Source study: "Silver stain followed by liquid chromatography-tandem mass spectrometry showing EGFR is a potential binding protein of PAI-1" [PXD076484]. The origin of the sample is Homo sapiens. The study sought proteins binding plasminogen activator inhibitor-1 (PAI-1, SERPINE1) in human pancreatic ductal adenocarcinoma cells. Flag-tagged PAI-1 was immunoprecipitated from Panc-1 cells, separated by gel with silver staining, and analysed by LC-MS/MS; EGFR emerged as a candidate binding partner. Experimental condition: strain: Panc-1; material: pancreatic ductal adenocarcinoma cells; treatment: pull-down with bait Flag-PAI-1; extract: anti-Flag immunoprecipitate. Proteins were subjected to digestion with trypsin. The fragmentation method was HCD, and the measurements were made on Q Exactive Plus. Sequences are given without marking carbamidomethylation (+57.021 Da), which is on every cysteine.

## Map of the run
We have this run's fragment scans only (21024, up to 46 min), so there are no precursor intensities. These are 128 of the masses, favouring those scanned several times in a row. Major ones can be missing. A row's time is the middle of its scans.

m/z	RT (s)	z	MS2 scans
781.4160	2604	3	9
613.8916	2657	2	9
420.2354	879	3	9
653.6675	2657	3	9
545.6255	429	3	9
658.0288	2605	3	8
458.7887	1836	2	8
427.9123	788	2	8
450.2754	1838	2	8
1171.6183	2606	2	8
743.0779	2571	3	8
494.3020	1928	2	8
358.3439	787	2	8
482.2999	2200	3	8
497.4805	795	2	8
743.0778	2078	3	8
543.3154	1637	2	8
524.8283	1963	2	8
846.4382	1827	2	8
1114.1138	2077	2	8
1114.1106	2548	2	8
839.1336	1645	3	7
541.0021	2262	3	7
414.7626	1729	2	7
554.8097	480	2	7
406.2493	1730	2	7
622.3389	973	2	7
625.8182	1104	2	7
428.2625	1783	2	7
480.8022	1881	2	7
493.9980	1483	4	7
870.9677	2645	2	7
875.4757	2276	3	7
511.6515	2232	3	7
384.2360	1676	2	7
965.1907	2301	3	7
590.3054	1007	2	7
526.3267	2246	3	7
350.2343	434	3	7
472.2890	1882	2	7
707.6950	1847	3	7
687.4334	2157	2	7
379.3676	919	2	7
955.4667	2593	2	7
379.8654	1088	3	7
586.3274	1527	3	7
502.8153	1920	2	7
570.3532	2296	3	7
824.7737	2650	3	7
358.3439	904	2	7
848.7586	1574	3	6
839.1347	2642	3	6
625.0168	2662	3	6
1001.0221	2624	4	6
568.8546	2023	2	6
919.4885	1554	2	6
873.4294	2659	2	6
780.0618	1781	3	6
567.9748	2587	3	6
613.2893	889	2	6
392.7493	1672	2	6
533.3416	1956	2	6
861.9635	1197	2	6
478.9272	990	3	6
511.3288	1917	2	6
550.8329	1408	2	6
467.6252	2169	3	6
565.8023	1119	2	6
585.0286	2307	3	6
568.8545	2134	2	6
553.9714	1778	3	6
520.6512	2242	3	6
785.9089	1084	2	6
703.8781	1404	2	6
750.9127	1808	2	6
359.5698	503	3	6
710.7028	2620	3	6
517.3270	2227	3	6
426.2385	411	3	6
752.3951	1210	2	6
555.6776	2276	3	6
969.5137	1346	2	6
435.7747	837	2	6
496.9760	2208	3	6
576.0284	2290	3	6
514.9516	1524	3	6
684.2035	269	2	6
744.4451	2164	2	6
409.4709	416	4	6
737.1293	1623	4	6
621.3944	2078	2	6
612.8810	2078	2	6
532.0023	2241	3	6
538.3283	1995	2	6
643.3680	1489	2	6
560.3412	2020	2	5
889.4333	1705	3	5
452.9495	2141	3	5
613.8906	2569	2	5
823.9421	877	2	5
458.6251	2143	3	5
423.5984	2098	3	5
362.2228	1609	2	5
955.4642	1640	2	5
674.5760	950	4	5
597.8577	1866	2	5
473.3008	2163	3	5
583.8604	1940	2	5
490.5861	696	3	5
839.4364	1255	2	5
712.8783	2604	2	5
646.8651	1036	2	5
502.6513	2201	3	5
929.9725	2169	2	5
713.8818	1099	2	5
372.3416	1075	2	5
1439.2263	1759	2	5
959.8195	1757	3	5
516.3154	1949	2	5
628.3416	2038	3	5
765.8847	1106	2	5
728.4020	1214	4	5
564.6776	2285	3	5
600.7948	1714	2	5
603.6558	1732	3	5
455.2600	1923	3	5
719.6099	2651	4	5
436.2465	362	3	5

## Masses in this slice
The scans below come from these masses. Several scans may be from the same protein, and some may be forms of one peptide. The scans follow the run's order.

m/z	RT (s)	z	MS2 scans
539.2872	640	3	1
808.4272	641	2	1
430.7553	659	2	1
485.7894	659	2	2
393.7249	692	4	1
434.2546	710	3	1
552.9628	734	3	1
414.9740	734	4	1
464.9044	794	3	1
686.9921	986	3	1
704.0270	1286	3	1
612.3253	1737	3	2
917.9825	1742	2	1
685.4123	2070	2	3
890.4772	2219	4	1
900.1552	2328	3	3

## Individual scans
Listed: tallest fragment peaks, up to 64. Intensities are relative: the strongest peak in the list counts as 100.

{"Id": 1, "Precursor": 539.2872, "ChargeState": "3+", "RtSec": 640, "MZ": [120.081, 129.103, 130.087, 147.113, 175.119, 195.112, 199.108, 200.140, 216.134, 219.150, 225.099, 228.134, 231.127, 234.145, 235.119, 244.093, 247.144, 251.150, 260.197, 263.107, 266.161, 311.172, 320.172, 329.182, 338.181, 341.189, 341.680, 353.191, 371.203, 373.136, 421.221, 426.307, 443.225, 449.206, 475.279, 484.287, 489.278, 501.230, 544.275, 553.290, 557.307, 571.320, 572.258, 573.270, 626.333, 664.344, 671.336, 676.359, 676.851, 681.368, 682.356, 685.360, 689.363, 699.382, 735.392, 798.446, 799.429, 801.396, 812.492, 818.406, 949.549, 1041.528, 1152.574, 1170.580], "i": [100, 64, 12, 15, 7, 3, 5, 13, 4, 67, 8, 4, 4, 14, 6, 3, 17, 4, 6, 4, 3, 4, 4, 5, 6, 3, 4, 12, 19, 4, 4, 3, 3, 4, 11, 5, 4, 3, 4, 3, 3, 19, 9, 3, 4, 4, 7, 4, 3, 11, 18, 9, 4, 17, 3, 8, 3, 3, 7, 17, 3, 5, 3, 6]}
Proposed sequence: FVAKENEVQSLHSK (confidence 99%)
Protein: Kinectin (KTN1, Q86UP2)
Ions assigned: immonium F = 120.081, a2 = 219.150, y1-H2O = 129.103, y3 = 371.203, y5 = 571.320, y6-NH3 = 682.356, b7 = 818.406, b2 = 247.144, y6 = 699.382, y1 = 147.113, y2 = 234.145, internal AK = 200.140, y3-H2O = 353.191, y1-NH3 = 130.087, y6-H2O = 681.368, y12²⁺ = 685.360, y7 = 798.446, internal HS = 225.099, internal SLH = 338.181, y10 = 1170.580, internal AKE = 329.182, y4 = 484.287, y9 = 1041.528, internal LH = 251.150, y6-NH3²⁺ = 341.680, y12-H2O²⁺ = 676.359, y2-H2O = 216.134, internal SLH-H2O = 320.172, internal AKE-H2O = 311.172, internal ENE = 373.136, internal VQ = 228.134, b6 = 689.363, y6-H2O²⁺ = 341.189, internal EN = 244.093, y12-NH3²⁺ = 676.851, b5-H2O = 557.307, y10-H2O = 1152.574, internal AKEN = 443.225, internal KENE = 501.230

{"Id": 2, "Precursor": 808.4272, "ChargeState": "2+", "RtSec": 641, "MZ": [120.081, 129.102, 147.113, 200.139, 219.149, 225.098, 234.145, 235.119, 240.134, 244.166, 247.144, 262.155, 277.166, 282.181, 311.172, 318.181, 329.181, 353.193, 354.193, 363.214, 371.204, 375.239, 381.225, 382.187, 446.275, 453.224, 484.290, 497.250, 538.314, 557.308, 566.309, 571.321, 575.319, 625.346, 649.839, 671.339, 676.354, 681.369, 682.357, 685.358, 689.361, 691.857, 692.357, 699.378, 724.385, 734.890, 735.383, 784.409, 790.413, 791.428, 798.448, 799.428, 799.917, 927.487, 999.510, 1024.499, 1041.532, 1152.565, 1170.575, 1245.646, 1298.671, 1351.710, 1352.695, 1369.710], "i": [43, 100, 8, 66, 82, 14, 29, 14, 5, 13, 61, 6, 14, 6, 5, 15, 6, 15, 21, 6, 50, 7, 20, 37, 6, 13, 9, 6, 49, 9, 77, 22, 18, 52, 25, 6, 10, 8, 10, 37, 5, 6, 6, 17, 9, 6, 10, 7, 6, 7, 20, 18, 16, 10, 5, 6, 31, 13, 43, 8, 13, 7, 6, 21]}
Same neutral mass as scan 1, at another charge and at about the same time. Recurring here: that scan's y3, y4, y5, y6, y7, y9, y10 and y12²⁺.
Proposed sequence: FVAKENEVQSLHSK (confidence 99%)
Protein: Kinectin (KTN1, Q86UP2)
Ions assigned: y1-H2O = 129.102, a2 = 219.149, internal AK = 200.139, b2 = 247.144, y3 = 371.204, immonium F = 120.081, y10 = 1170.575, y12²⁺ = 685.358, y9 = 1041.532, y2 = 234.145, y11²⁺ = 649.839, y5 = 571.321, y12 = 1369.710, y7 = 798.448, b5 = 575.319, y6 = 699.378, prec-NH3²⁺ = 799.917, b3 = 318.181, y3-H2O = 353.193, internal HS = 225.098, y11 = 1298.671, y10-H2O = 1152.565, y6-NH3 = 682.357, y8 = 927.487, y12-H2O²⁺ = 676.354, b5-H2O = 557.308, y4 = 484.290, y6-H2O = 681.369, b11 = 1245.646, y1 = 147.113, y9-NH3 = 1024.499, internal AKE = 329.181, b4 = 446.275, b12²⁺ iso1 = 692.357, y13²⁺ = 734.890, b12²⁺ = 691.857, internal AKE-H2O = 311.172, b6 = 689.361

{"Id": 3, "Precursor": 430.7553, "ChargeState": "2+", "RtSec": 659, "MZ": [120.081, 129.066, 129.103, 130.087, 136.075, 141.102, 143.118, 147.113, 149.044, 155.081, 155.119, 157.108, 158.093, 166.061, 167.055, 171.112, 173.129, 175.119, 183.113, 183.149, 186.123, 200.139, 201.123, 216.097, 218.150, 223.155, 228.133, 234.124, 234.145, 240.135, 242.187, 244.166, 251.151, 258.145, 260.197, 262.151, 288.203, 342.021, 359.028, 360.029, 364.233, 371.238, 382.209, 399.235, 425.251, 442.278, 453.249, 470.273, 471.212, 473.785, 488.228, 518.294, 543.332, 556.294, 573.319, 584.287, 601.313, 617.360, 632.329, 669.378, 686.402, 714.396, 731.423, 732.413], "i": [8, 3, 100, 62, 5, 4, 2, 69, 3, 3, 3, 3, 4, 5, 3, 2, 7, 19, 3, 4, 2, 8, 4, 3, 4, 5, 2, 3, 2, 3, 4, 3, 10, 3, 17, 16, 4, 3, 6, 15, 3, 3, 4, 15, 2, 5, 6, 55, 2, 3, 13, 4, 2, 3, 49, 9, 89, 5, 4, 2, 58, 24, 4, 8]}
Proposed sequence: RLEAMLK (confidence 99%)
Protein: Kinectin (KTN1, Q86UP2)
Ions assigned: y1-H2O = 129.103, b5 = 601.313, y1 = 147.113, y1-NH3 = 130.087, a6 = 686.402, b4 = 470.273, a5 = 573.319, b6 = 714.396, y2 = 260.197, b3 = 399.235, b5-NH3 = 584.287, b4-NH3 = 453.249, a4 = 442.278, y2-H2O = 242.187, b3-NH3 = 382.209, a3 = 371.238

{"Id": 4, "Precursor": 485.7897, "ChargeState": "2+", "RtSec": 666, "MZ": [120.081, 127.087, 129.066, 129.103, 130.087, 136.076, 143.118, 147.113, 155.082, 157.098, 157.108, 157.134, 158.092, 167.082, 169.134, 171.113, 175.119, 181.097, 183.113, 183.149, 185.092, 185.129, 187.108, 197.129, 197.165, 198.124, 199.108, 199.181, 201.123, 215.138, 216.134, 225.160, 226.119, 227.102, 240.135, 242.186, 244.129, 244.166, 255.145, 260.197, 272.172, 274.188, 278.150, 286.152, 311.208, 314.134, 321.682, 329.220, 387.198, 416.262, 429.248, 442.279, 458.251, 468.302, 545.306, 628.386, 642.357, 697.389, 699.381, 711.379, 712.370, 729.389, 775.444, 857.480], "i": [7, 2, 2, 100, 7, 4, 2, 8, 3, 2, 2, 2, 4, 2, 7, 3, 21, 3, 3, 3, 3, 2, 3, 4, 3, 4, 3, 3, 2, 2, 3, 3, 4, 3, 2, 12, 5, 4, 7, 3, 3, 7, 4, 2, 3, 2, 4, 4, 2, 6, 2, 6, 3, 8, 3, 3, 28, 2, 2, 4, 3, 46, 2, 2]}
Proposed sequence: LKSPEIQR (confidence 99%)
Protein: Large ribosomal subunit protein uL4 (RPL4, P36578)
Ions assigned: y6 = 729.389, y5 = 642.357, y1 = 175.119, b2 = 242.186, y3 = 416.262, y6-H2O = 711.379, b3 = 329.220, y5²⁺ = 321.682, y1-NH3 = 158.092, y4 = 545.306, b3-H2O = 311.208, b2-NH3 = 225.160, y1-H2O = 157.108, y2-NH3 = 286.152, internal SPE = 314.134, y7²⁺ = 429.248, y7 = 857.480

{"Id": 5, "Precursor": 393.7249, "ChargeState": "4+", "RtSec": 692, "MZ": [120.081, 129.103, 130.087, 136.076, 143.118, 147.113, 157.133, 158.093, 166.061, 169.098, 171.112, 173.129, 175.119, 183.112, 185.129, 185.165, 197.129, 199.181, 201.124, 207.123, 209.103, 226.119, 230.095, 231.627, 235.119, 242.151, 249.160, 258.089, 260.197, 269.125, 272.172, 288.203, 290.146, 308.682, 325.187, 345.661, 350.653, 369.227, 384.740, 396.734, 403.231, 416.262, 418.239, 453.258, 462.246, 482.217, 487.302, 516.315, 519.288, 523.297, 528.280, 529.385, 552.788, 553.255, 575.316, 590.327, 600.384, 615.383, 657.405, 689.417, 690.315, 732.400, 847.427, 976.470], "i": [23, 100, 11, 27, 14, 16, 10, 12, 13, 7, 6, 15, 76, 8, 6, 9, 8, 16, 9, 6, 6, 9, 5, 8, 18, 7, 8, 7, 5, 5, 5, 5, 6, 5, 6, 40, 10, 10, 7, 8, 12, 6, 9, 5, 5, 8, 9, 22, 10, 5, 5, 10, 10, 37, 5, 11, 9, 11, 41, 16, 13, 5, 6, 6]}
Proposed sequence: LLAAVKEDAAATKDR (confidence 99%)
Protein: Kinectin (KTN1, Q86UP2)
Ions assigned: y1 = 175.119, a2 = 199.181, y1-NH3 = 158.093, y5 = 590.327, y4 = 519.288, y10²⁺ = 552.788, y3 = 418.239, y9 = 976.470, y8 = 847.427, y2 = 290.146, y7 = 732.400

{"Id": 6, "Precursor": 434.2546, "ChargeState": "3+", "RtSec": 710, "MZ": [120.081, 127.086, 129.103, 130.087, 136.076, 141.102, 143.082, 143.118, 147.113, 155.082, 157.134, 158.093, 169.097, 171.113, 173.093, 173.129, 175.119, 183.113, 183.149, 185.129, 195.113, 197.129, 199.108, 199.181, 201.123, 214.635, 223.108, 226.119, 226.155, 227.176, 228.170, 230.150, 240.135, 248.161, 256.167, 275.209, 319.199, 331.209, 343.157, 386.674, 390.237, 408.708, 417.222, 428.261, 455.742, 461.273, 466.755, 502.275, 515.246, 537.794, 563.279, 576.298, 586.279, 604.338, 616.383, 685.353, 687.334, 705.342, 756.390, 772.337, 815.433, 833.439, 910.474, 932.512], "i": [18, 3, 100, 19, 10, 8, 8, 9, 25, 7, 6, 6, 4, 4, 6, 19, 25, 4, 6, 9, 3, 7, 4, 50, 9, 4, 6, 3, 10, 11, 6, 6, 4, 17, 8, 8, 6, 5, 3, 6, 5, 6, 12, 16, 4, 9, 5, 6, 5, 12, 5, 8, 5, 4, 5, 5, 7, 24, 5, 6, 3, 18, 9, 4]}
Compared with scan 5, this peptide measures about 271.13 Da lighter. Shifted by that mass: scan 5's y3 to 147.113 (y1 here), y4 to 248.161 (y2 here), y5 to 319.199 (y3 here), y7 to 461.273 (y5 here), y8 to 576.298 (y6 here).
Proposed sequence: LLAAVKEDAAATK (confidence 99%)
Protein: Kinectin (KTN1, Q86UP2)
Ions assigned: y1-H2O = 129.103, a2 = 199.181, y1 = 147.113, y7 = 705.342, y1-NH3 = 130.087, y8 = 833.439, y2 = 248.161, y8²⁺ = 417.222, y11²⁺ = 537.794, b2 = 227.176, y5 = 461.273, internal LAA = 256.167, y6 = 576.298, y7-H2O = 687.334, y2-H2O = 230.150, y8-NH3²⁺ = 408.708, y10²⁺ = 502.275, y3 = 319.199, y9²⁺ = 466.755, y4 = 390.237, y9 = 932.512, y8-H2O = 815.433

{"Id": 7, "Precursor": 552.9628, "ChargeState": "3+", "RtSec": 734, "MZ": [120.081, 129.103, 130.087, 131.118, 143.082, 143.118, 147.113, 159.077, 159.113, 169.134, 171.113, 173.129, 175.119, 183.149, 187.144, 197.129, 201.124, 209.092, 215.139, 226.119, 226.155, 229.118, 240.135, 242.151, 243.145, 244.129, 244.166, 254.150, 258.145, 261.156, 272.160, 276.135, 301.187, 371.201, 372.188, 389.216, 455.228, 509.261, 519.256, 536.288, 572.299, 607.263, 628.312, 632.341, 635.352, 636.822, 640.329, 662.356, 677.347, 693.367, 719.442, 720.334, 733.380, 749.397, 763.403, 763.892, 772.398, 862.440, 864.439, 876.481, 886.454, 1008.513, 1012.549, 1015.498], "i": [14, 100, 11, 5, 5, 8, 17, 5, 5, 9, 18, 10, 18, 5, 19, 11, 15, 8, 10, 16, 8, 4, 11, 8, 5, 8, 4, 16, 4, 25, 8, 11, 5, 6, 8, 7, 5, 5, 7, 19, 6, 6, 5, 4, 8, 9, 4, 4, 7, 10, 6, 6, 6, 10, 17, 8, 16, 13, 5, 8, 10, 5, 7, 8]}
Proposed sequence: IGTLEKEHNVFQNK (confidence 99%)
Protein: Kinectin (KTN1, Q86UP2)
Ions assigned: y1-H2O = 129.103, y2 = 261.156, internal TL-CO = 187.144, y4 = 536.288, b2 = 171.113, y1 = 147.113, y13²⁺ = 772.398, b3-H2O = 254.150, immonium F = 120.081, y1-NH3 = 130.087, internal TL-H2O = 197.129, internal FQ = 276.135, internal EK-H2O = 240.135, internal TL = 215.139, y6 = 749.397, y7 = 886.454, y11²⁺ = 693.367, y10²⁺ = 636.822, y13-NH3²⁺ = 763.892, a2 = 143.118, y2-NH3 = 244.129, y5 = 635.352, b3 = 272.160, y3-NH3 = 372.188, y8 = 1015.498, y3 = 389.216, y4-NH3 = 519.256, y3-H2O = 371.201, y9²⁺ = 572.299, y2-H2O = 243.145, internal GT = 159.077, y10-NH3²⁺ = 628.312, internal EK = 258.145, a3 = 244.166

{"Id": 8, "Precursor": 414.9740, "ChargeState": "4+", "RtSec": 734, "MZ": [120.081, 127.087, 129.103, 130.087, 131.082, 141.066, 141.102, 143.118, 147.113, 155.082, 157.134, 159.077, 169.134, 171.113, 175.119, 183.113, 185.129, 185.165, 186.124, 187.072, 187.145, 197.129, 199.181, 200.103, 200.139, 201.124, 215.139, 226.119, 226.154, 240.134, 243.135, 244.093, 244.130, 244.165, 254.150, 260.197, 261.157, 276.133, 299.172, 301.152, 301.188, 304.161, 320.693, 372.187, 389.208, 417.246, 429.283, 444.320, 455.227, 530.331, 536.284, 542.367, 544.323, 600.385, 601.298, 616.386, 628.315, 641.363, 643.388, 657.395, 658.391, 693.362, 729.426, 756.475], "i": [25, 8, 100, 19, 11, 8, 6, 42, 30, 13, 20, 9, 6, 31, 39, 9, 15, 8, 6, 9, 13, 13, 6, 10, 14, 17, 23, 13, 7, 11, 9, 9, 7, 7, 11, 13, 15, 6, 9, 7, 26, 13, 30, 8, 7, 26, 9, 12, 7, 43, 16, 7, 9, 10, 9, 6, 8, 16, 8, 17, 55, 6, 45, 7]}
The same neutral mass as scan 7, at another charge and at about the same time. Shared peaks include that scan's b2, y1, y2, y4 and y11²⁺.
Proposed sequence: IGTLEKEHNVFQNK (confidence 90%)
Protein: Kinectin (KTN1, Q86UP2)
Ions assigned: y1-H2O = 129.103, a2 = 143.118, b2 = 171.113, y1 = 147.113, immonium F = 120.081, y1-NH3 = 130.087, y4 = 536.284, y2 = 261.157, y2²⁺ = 131.082, b3-H2O = 254.150, y3-NH3 = 372.187, y10-NH3²⁺ = 628.315, a3 = 244.165, y2-NH3 = 244.130, y11²⁺ = 693.362
Another precursor seems to contribute: LEGGEVDLKGPK [z=3] - b2 = 243.135, y3 = 301.188, y4 = 429.283, y5 = 542.367, y6 = 657.395

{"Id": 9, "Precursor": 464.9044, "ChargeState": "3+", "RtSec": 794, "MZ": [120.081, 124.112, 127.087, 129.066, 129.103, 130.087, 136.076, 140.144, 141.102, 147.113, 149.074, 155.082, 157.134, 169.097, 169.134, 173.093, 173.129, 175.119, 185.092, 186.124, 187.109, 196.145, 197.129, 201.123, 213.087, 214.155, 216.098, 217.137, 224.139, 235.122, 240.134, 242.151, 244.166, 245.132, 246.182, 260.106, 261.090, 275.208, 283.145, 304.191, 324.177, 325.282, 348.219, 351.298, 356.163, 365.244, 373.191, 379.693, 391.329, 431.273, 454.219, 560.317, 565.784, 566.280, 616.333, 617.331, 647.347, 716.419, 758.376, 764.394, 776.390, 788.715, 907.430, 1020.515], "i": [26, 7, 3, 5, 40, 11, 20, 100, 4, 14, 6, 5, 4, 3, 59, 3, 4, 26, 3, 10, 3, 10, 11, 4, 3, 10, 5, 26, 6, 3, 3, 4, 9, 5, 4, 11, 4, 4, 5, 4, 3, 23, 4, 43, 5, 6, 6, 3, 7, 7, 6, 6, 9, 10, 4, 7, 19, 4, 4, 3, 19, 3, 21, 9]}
Proposed sequence: LMQLMESEQKR (confidence 99%)
Protein: Kinectin (KTN1, Q86UP2)
Ions assigned: y1 = 175.119, a2 = 217.137, y7 = 907.430, y5 = 647.347, y6 = 776.390, y9-NH3²⁺ = 566.280, y8 = 1020.515, y9-H2O²⁺ = 565.784, y3 = 431.273, y7²⁺ = 454.219, b3 = 373.191, y4 = 560.317, b2 = 245.132, b3-NH3 = 356.163, y6-H2O = 758.376, y6-H2O²⁺ = 379.693, y5²⁺ = 324.177

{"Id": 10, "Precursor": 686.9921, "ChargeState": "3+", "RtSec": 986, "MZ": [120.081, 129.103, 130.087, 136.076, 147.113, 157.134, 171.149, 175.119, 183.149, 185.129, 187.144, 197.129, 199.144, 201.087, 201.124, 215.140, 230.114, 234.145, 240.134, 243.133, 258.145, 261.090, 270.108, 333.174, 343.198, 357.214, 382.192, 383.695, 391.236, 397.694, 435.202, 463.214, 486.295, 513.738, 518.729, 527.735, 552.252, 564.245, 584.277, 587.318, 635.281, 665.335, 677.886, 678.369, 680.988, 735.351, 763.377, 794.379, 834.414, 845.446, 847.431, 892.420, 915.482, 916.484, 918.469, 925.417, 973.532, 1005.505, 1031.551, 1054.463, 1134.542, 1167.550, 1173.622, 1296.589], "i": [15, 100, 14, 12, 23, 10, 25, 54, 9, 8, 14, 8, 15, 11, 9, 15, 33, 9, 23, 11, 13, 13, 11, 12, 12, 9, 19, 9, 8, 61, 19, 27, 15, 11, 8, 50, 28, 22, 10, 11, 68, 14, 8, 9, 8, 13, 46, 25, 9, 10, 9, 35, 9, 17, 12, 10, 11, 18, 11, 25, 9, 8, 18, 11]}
Proposed sequence: EREHLEMELEKAEMER (confidence 98%)
Protein: Kinectin (KTN1, Q86UP2)
Ions assigned: y5 = 635.281, b6²⁺ = 397.694, y1 = 175.119, b8²⁺ = 527.735, y6 = 763.377, y7 = 892.420, b4 = 552.252, b7²⁺ = 463.214, b6 = 794.379, b8 = 1054.463, internal EK-H2O = 240.134, y4 = 564.245, y6²⁺ = 382.192, y3 = 435.202, y8 = 1005.505, internal LE-CO = 215.140, b5 = 665.335, internal EK = 258.145, internal EM = 261.090, b5²⁺ = 333.174, internal LE = 243.133, internal AE = 201.087, b10 = 1296.589, b7 = 925.417, b9²⁺ = 584.277, y9 = 1134.542, prec-H2O³⁺ = 680.988, b8-H2O²⁺ = 518.729, b9 = 1167.550
Another precursor seems to contribute: TQILAASYELHK [z=2] - y1 = 147.113, b2 = 230.114, b3 = 343.198, y7 = 847.431, y8 = 918.469, y9 = 1031.551

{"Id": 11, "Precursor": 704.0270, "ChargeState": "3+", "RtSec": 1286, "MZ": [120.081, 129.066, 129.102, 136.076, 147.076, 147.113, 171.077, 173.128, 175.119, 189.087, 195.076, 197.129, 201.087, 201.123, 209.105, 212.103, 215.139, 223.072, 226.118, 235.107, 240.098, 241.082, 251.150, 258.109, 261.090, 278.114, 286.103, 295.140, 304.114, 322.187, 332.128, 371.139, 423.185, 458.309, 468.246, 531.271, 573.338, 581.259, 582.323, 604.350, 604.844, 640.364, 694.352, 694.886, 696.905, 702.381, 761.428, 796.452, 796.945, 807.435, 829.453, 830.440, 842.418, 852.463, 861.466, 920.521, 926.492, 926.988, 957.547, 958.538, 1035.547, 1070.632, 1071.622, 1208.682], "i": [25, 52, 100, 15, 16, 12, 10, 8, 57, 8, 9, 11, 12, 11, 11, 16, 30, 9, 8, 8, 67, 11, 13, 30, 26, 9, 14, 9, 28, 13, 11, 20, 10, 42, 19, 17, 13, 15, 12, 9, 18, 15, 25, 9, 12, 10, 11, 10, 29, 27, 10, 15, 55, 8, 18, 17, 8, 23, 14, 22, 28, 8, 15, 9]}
Proposed sequence: EQMEAEIAHLKQEN(deam)GILR (confidence 99%)
Protein: Kinectin (KTN1, Q86UP2)
Ions assigned: b2-H2O = 240.098, y1 = 175.119, y4 = 458.309, b2 = 258.109, y14²⁺ = 796.945, y16²⁺ = 926.988, y8 = 958.538, b3-H2O = 371.139, y10²⁺ = 604.844, y15²⁺ = 861.466, y7 = 830.440, y11²⁺ = 640.364, y9 = 1071.622, internal IAH = 322.187, y5 = 573.338, y12²⁺ = 696.905, internal MEA = 332.128, y13²⁺ = 761.428, b2-NH3 = 241.082, y6 = 702.381, y10 = 1208.682, y15-H2O²⁺ = 852.463

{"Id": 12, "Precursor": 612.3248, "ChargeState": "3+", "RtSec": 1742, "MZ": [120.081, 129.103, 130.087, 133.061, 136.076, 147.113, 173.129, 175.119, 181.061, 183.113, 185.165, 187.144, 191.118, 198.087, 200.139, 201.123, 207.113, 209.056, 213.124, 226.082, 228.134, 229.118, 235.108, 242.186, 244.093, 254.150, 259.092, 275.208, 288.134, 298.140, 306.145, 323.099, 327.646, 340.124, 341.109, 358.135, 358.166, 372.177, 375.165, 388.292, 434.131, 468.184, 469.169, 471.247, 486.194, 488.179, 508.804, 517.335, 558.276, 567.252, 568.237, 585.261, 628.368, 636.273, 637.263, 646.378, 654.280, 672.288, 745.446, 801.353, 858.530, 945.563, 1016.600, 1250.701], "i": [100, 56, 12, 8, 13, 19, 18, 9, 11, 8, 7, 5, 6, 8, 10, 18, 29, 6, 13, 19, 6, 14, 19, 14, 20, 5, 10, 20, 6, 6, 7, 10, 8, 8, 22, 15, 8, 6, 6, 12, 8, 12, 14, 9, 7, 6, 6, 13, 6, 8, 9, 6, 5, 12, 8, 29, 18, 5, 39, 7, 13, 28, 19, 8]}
Proposed sequence: QNDQVSFASLVEELKK (confidence 99%)
Protein: Kinectin (KTN1, Q86UP2)
Ions assigned: immonium F = 120.081, y1-H2O = 129.103, y6 = 745.446, y5 = 646.378, internal SF-CO = 207.113, y8 = 945.563, b3-NH3 = 341.109, internal DQ = 244.093, y2 = 275.208, y1 = 147.113, b2-NH3 = 226.082, y9 = 1016.600, internal SF = 235.108, internal SL = 201.123, b6-H2O = 654.280, internal SL-CO = 173.129, b3 = 358.135, internal VE = 229.118, internal LK = 242.186, b4-NH3 = 469.169, y7 = 858.530, y4 = 517.335, y3 = 388.292, y1-NH3 = 130.087, b4-H2O = 468.184, internal QV-CO = 200.139, internal EE = 259.092, internal LVEE = 471.247, b5-NH3 = 568.237, b3-H2O = 340.124, y11 = 1250.701, b5-H2O = 567.252, internal SL-H2O = 183.113, b7-H2O = 801.353, b4 = 486.194, internal SFA = 306.145, internal EEL = 372.177, y9²⁺ = 508.804, internal QV = 228.134, b5 = 585.261, internal SFA-H2O = 288.134, y5-H2O = 628.368

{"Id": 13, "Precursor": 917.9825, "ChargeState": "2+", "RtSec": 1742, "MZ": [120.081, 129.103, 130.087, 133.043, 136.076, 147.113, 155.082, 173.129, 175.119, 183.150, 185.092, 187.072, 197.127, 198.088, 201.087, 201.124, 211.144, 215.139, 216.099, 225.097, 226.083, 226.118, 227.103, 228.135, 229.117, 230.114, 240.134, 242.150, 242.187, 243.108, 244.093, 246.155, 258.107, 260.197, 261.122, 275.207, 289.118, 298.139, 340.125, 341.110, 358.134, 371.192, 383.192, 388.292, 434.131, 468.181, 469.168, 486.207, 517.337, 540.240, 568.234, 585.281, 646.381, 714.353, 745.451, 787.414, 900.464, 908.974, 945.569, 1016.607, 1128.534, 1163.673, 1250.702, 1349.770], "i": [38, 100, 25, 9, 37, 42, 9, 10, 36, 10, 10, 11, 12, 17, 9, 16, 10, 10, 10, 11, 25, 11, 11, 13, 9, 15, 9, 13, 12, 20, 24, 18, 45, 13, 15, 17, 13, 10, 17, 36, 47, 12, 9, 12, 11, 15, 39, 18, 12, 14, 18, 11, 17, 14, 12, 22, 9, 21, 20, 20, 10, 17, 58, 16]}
The same neutral mass as scan 12, at another charge and at about the same time. Shared peaks include scan 12's y2, y3, y4, y5, y6, y8, y9 and y11.
Proposed sequence: QNDQVSFASLVEELKK (confidence 99%)
Protein: Kinectin (KTN1, Q86UP2)
Ions assigned: y1-H2O = 129.103, y11 = 1250.702, b3 = 358.134, y1 = 147.113, b4-NH3 = 469.168, immonium F = 120.081, b3-NH3 = 341.110, b2-NH3 = 226.083, y1-NH3 = 130.087, internal DQ = 244.093, prec-H2O²⁺ = 908.974, y8 = 945.569, b2 = 243.108, y9 = 1016.607, b5-NH3 = 568.234, y5 = 646.381, b3-H2O = 340.125, y2 = 275.207, y10 = 1163.673, y12 = 1349.770, internal SL = 201.124, b4-H2O = 468.181, internal QV = 228.135, internal LK = 242.187, y3 = 388.292, y6 = 745.451, y4 = 517.337, b2-H2O = 225.097, internal SL-CO = 173.129, internal DQ-CO = 216.099, internal VE = 229.117

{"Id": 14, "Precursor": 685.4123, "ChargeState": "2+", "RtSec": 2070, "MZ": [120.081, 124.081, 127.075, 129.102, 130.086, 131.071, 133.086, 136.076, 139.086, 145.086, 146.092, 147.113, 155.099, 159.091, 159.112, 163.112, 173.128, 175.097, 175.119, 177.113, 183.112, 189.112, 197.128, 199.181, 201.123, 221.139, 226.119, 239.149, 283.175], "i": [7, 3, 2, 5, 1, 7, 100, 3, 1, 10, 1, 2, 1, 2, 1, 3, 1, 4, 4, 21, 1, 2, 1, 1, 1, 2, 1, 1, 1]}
Proposed sequence: no reliable match

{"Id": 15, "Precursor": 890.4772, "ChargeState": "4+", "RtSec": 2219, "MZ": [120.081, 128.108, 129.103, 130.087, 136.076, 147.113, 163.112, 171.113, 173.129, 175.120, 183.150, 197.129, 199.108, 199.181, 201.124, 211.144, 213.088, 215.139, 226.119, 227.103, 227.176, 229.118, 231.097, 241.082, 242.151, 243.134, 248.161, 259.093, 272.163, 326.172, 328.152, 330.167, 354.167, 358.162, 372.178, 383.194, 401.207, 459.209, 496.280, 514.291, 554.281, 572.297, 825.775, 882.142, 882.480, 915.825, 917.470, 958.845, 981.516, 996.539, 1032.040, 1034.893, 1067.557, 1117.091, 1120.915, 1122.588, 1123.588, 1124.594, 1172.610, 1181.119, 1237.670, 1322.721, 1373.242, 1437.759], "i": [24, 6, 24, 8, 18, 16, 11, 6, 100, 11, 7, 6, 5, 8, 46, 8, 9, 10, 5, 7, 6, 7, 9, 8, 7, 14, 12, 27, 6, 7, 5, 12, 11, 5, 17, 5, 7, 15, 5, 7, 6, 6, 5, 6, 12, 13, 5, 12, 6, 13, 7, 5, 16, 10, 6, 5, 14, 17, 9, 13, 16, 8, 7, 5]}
Proposed sequence: TVEELLETGLIQVATKEEELNAIRTENSSLTK (confidence 99%)
Protein: Kinectin (KTN1, Q86UP2)
Ions assigned: a2 = 173.129, b2 = 201.124, internal EE = 259.093, y1-H2O = 129.103, internal EEL = 372.178, y19²⁺ = 1067.557, y1 = 147.113, y22²⁺ = 1237.670, b4 = 459.209, internal EL = 243.134, y25³⁺ = 915.825, y21²⁺ = 1181.119, y27³⁺ = 996.539, b3 = 330.167, y24³⁺ iso1 = 882.480, y2 = 248.161, y26³⁺ = 958.845, internal EEL-H2O = 354.167, internal LT = 215.139, y20²⁺ = 1117.091, y21-NH3²⁺ = 1172.610, internal ET = 231.097, internal ET-H2O = 213.088, y1-NH3 = 130.087, internal LL-CO = 199.181, y24²⁺ = 1322.721, internal EE-H2O = 241.082, y25²⁺ = 1373.242, y18²⁺ = 1032.040, internal LETG = 401.207, internal IQ = 242.151, internal VE = 229.118, y24³⁺ = 882.142, internal LT-H2O = 197.129, b5-H2O = 554.281, internal GL = 171.113, internal LL = 227.176, internal TGL = 272.163, y17²⁺ = 981.516, b5 = 572.297, y26²⁺ = 1437.759, y16²⁺ = 917.470, internal VEE = 358.162

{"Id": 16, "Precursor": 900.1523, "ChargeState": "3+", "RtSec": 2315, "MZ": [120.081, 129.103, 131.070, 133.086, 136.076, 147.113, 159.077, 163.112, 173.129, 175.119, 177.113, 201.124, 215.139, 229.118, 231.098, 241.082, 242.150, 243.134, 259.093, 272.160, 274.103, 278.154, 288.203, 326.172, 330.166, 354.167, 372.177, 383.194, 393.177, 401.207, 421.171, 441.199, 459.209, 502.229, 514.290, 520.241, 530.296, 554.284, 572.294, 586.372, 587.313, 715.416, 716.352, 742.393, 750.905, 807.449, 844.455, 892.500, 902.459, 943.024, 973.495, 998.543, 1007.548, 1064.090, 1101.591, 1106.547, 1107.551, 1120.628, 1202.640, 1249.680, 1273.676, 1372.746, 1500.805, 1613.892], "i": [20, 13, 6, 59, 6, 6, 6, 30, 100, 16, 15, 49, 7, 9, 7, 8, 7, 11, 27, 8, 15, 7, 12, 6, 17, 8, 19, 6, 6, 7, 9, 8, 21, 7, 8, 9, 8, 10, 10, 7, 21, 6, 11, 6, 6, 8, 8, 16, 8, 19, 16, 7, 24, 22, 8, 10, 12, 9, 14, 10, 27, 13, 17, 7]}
Against scan 15, this peptide measures about 860.44 Da lighter. Recurring here: that scan's b2, b3, b4 and b5. Moved by the same mass, divided by the ion's charge: scan 15's y21²⁺ to 750.905 (y13²⁺ here), y22²⁺ to 807.449 (y14²⁺ here), y24²⁺ to 892.500 (y16²⁺ here), y25²⁺ to 943.024 (y17²⁺ here), y26²⁺ to 1007.548 (y18²⁺ here).
Proposed sequence: TVEELLETGLIQVATKEEELNAIR (confidence 90%)
Protein: Kinectin (KTN1, Q86UP2)
Ions assigned: a2 = 173.129, b2 = 201.124, y11 = 1273.676, internal EE = 259.093, y18²⁺ = 1007.548, y19²⁺ = 1064.090, b4 = 459.209, y17²⁺ = 943.024, internal EEL = 372.177, b3 = 330.166, y13 = 1500.805, y1 = 175.119, y16²⁺ = 892.500, y8 = 973.495, y10 = 1202.640, y12 = 1372.746, y2 = 288.203, internal EL = 243.134, y22²⁺ = 1249.680, b5-H2O = 554.284, b5 = 572.294, internal VE = 229.118, y20²⁺ = 1120.628, b4-H2O = 441.199, internal TGL = 272.160, y9 = 1101.591, internal EEL-H2O = 354.167, y7 = 844.455, y14²⁺ = 807.449, internal EE-H2O = 241.082, y18-H2O²⁺ = 998.543, internal IQ = 242.150, y14 = 1613.892, internal LETG = 401.207, internal ET = 231.098, internal EL-CO = 215.139, y5 = 586.372, y13²⁺ = 750.905, y13-NH3²⁺ = 742.393, y6 = 715.416
Another precursor seems to contribute: SADFVVEAIGDDVGTLGFSVEGPSQAK [z=3] - y1 = 147.113, b2 = 159.077, b3 = 274.103, b4 = 421.171, b5 = 520.241, y5 = 530.296, y6 = 587.313, y9 = 902.459, y11 = 1106.547

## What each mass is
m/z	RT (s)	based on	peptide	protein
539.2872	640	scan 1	FVAKENEVQSLHSK	KTN1
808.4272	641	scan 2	FVAKENEVQSLHSK	KTN1
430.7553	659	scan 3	RLEAMLK	KTN1
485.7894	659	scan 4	LKSPEIQR	RPL4
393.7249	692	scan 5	LLAAVKEDAAATKDR	KTN1
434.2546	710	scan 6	LLAAVKEDAAATK	KTN1
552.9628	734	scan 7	IGTLEKEHNVFQNK	KTN1
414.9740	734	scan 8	IGTLEKEHNVFQNK	KTN1
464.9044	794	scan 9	LMQLMESEQKR	KTN1
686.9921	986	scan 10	EREHLEMELEKAEMER	KTN1
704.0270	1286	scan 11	EQMEAEIAHLKQEN(deam)GILR	KTN1
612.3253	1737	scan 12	QNDQVSFASLVEELKK	KTN1
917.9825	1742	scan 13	QNDQVSFASLVEELKK	KTN1
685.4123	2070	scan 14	probably an ethoxylated polymer, one of a series 44.026 Da apart in neutral mass	-
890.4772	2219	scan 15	TVEELLETGLIQVATKEEELNAIRTENSSLTK	KTN1
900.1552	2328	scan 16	TVEELLETGLIQVATKEEELNAIR	KTN1

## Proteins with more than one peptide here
- Scans 1, 2, 3, 5, 6, 7, 8, 9, 10, 11, 12, 13, 15 and 16: 11 peptides of Kinectin (KTN1, Q86UP2). These scans cover residues 340-354, 380-393, 413-430, 522-535, 550-560, 746-777, 786-801, 944-950 and 1205-1220 of its 1357 residues.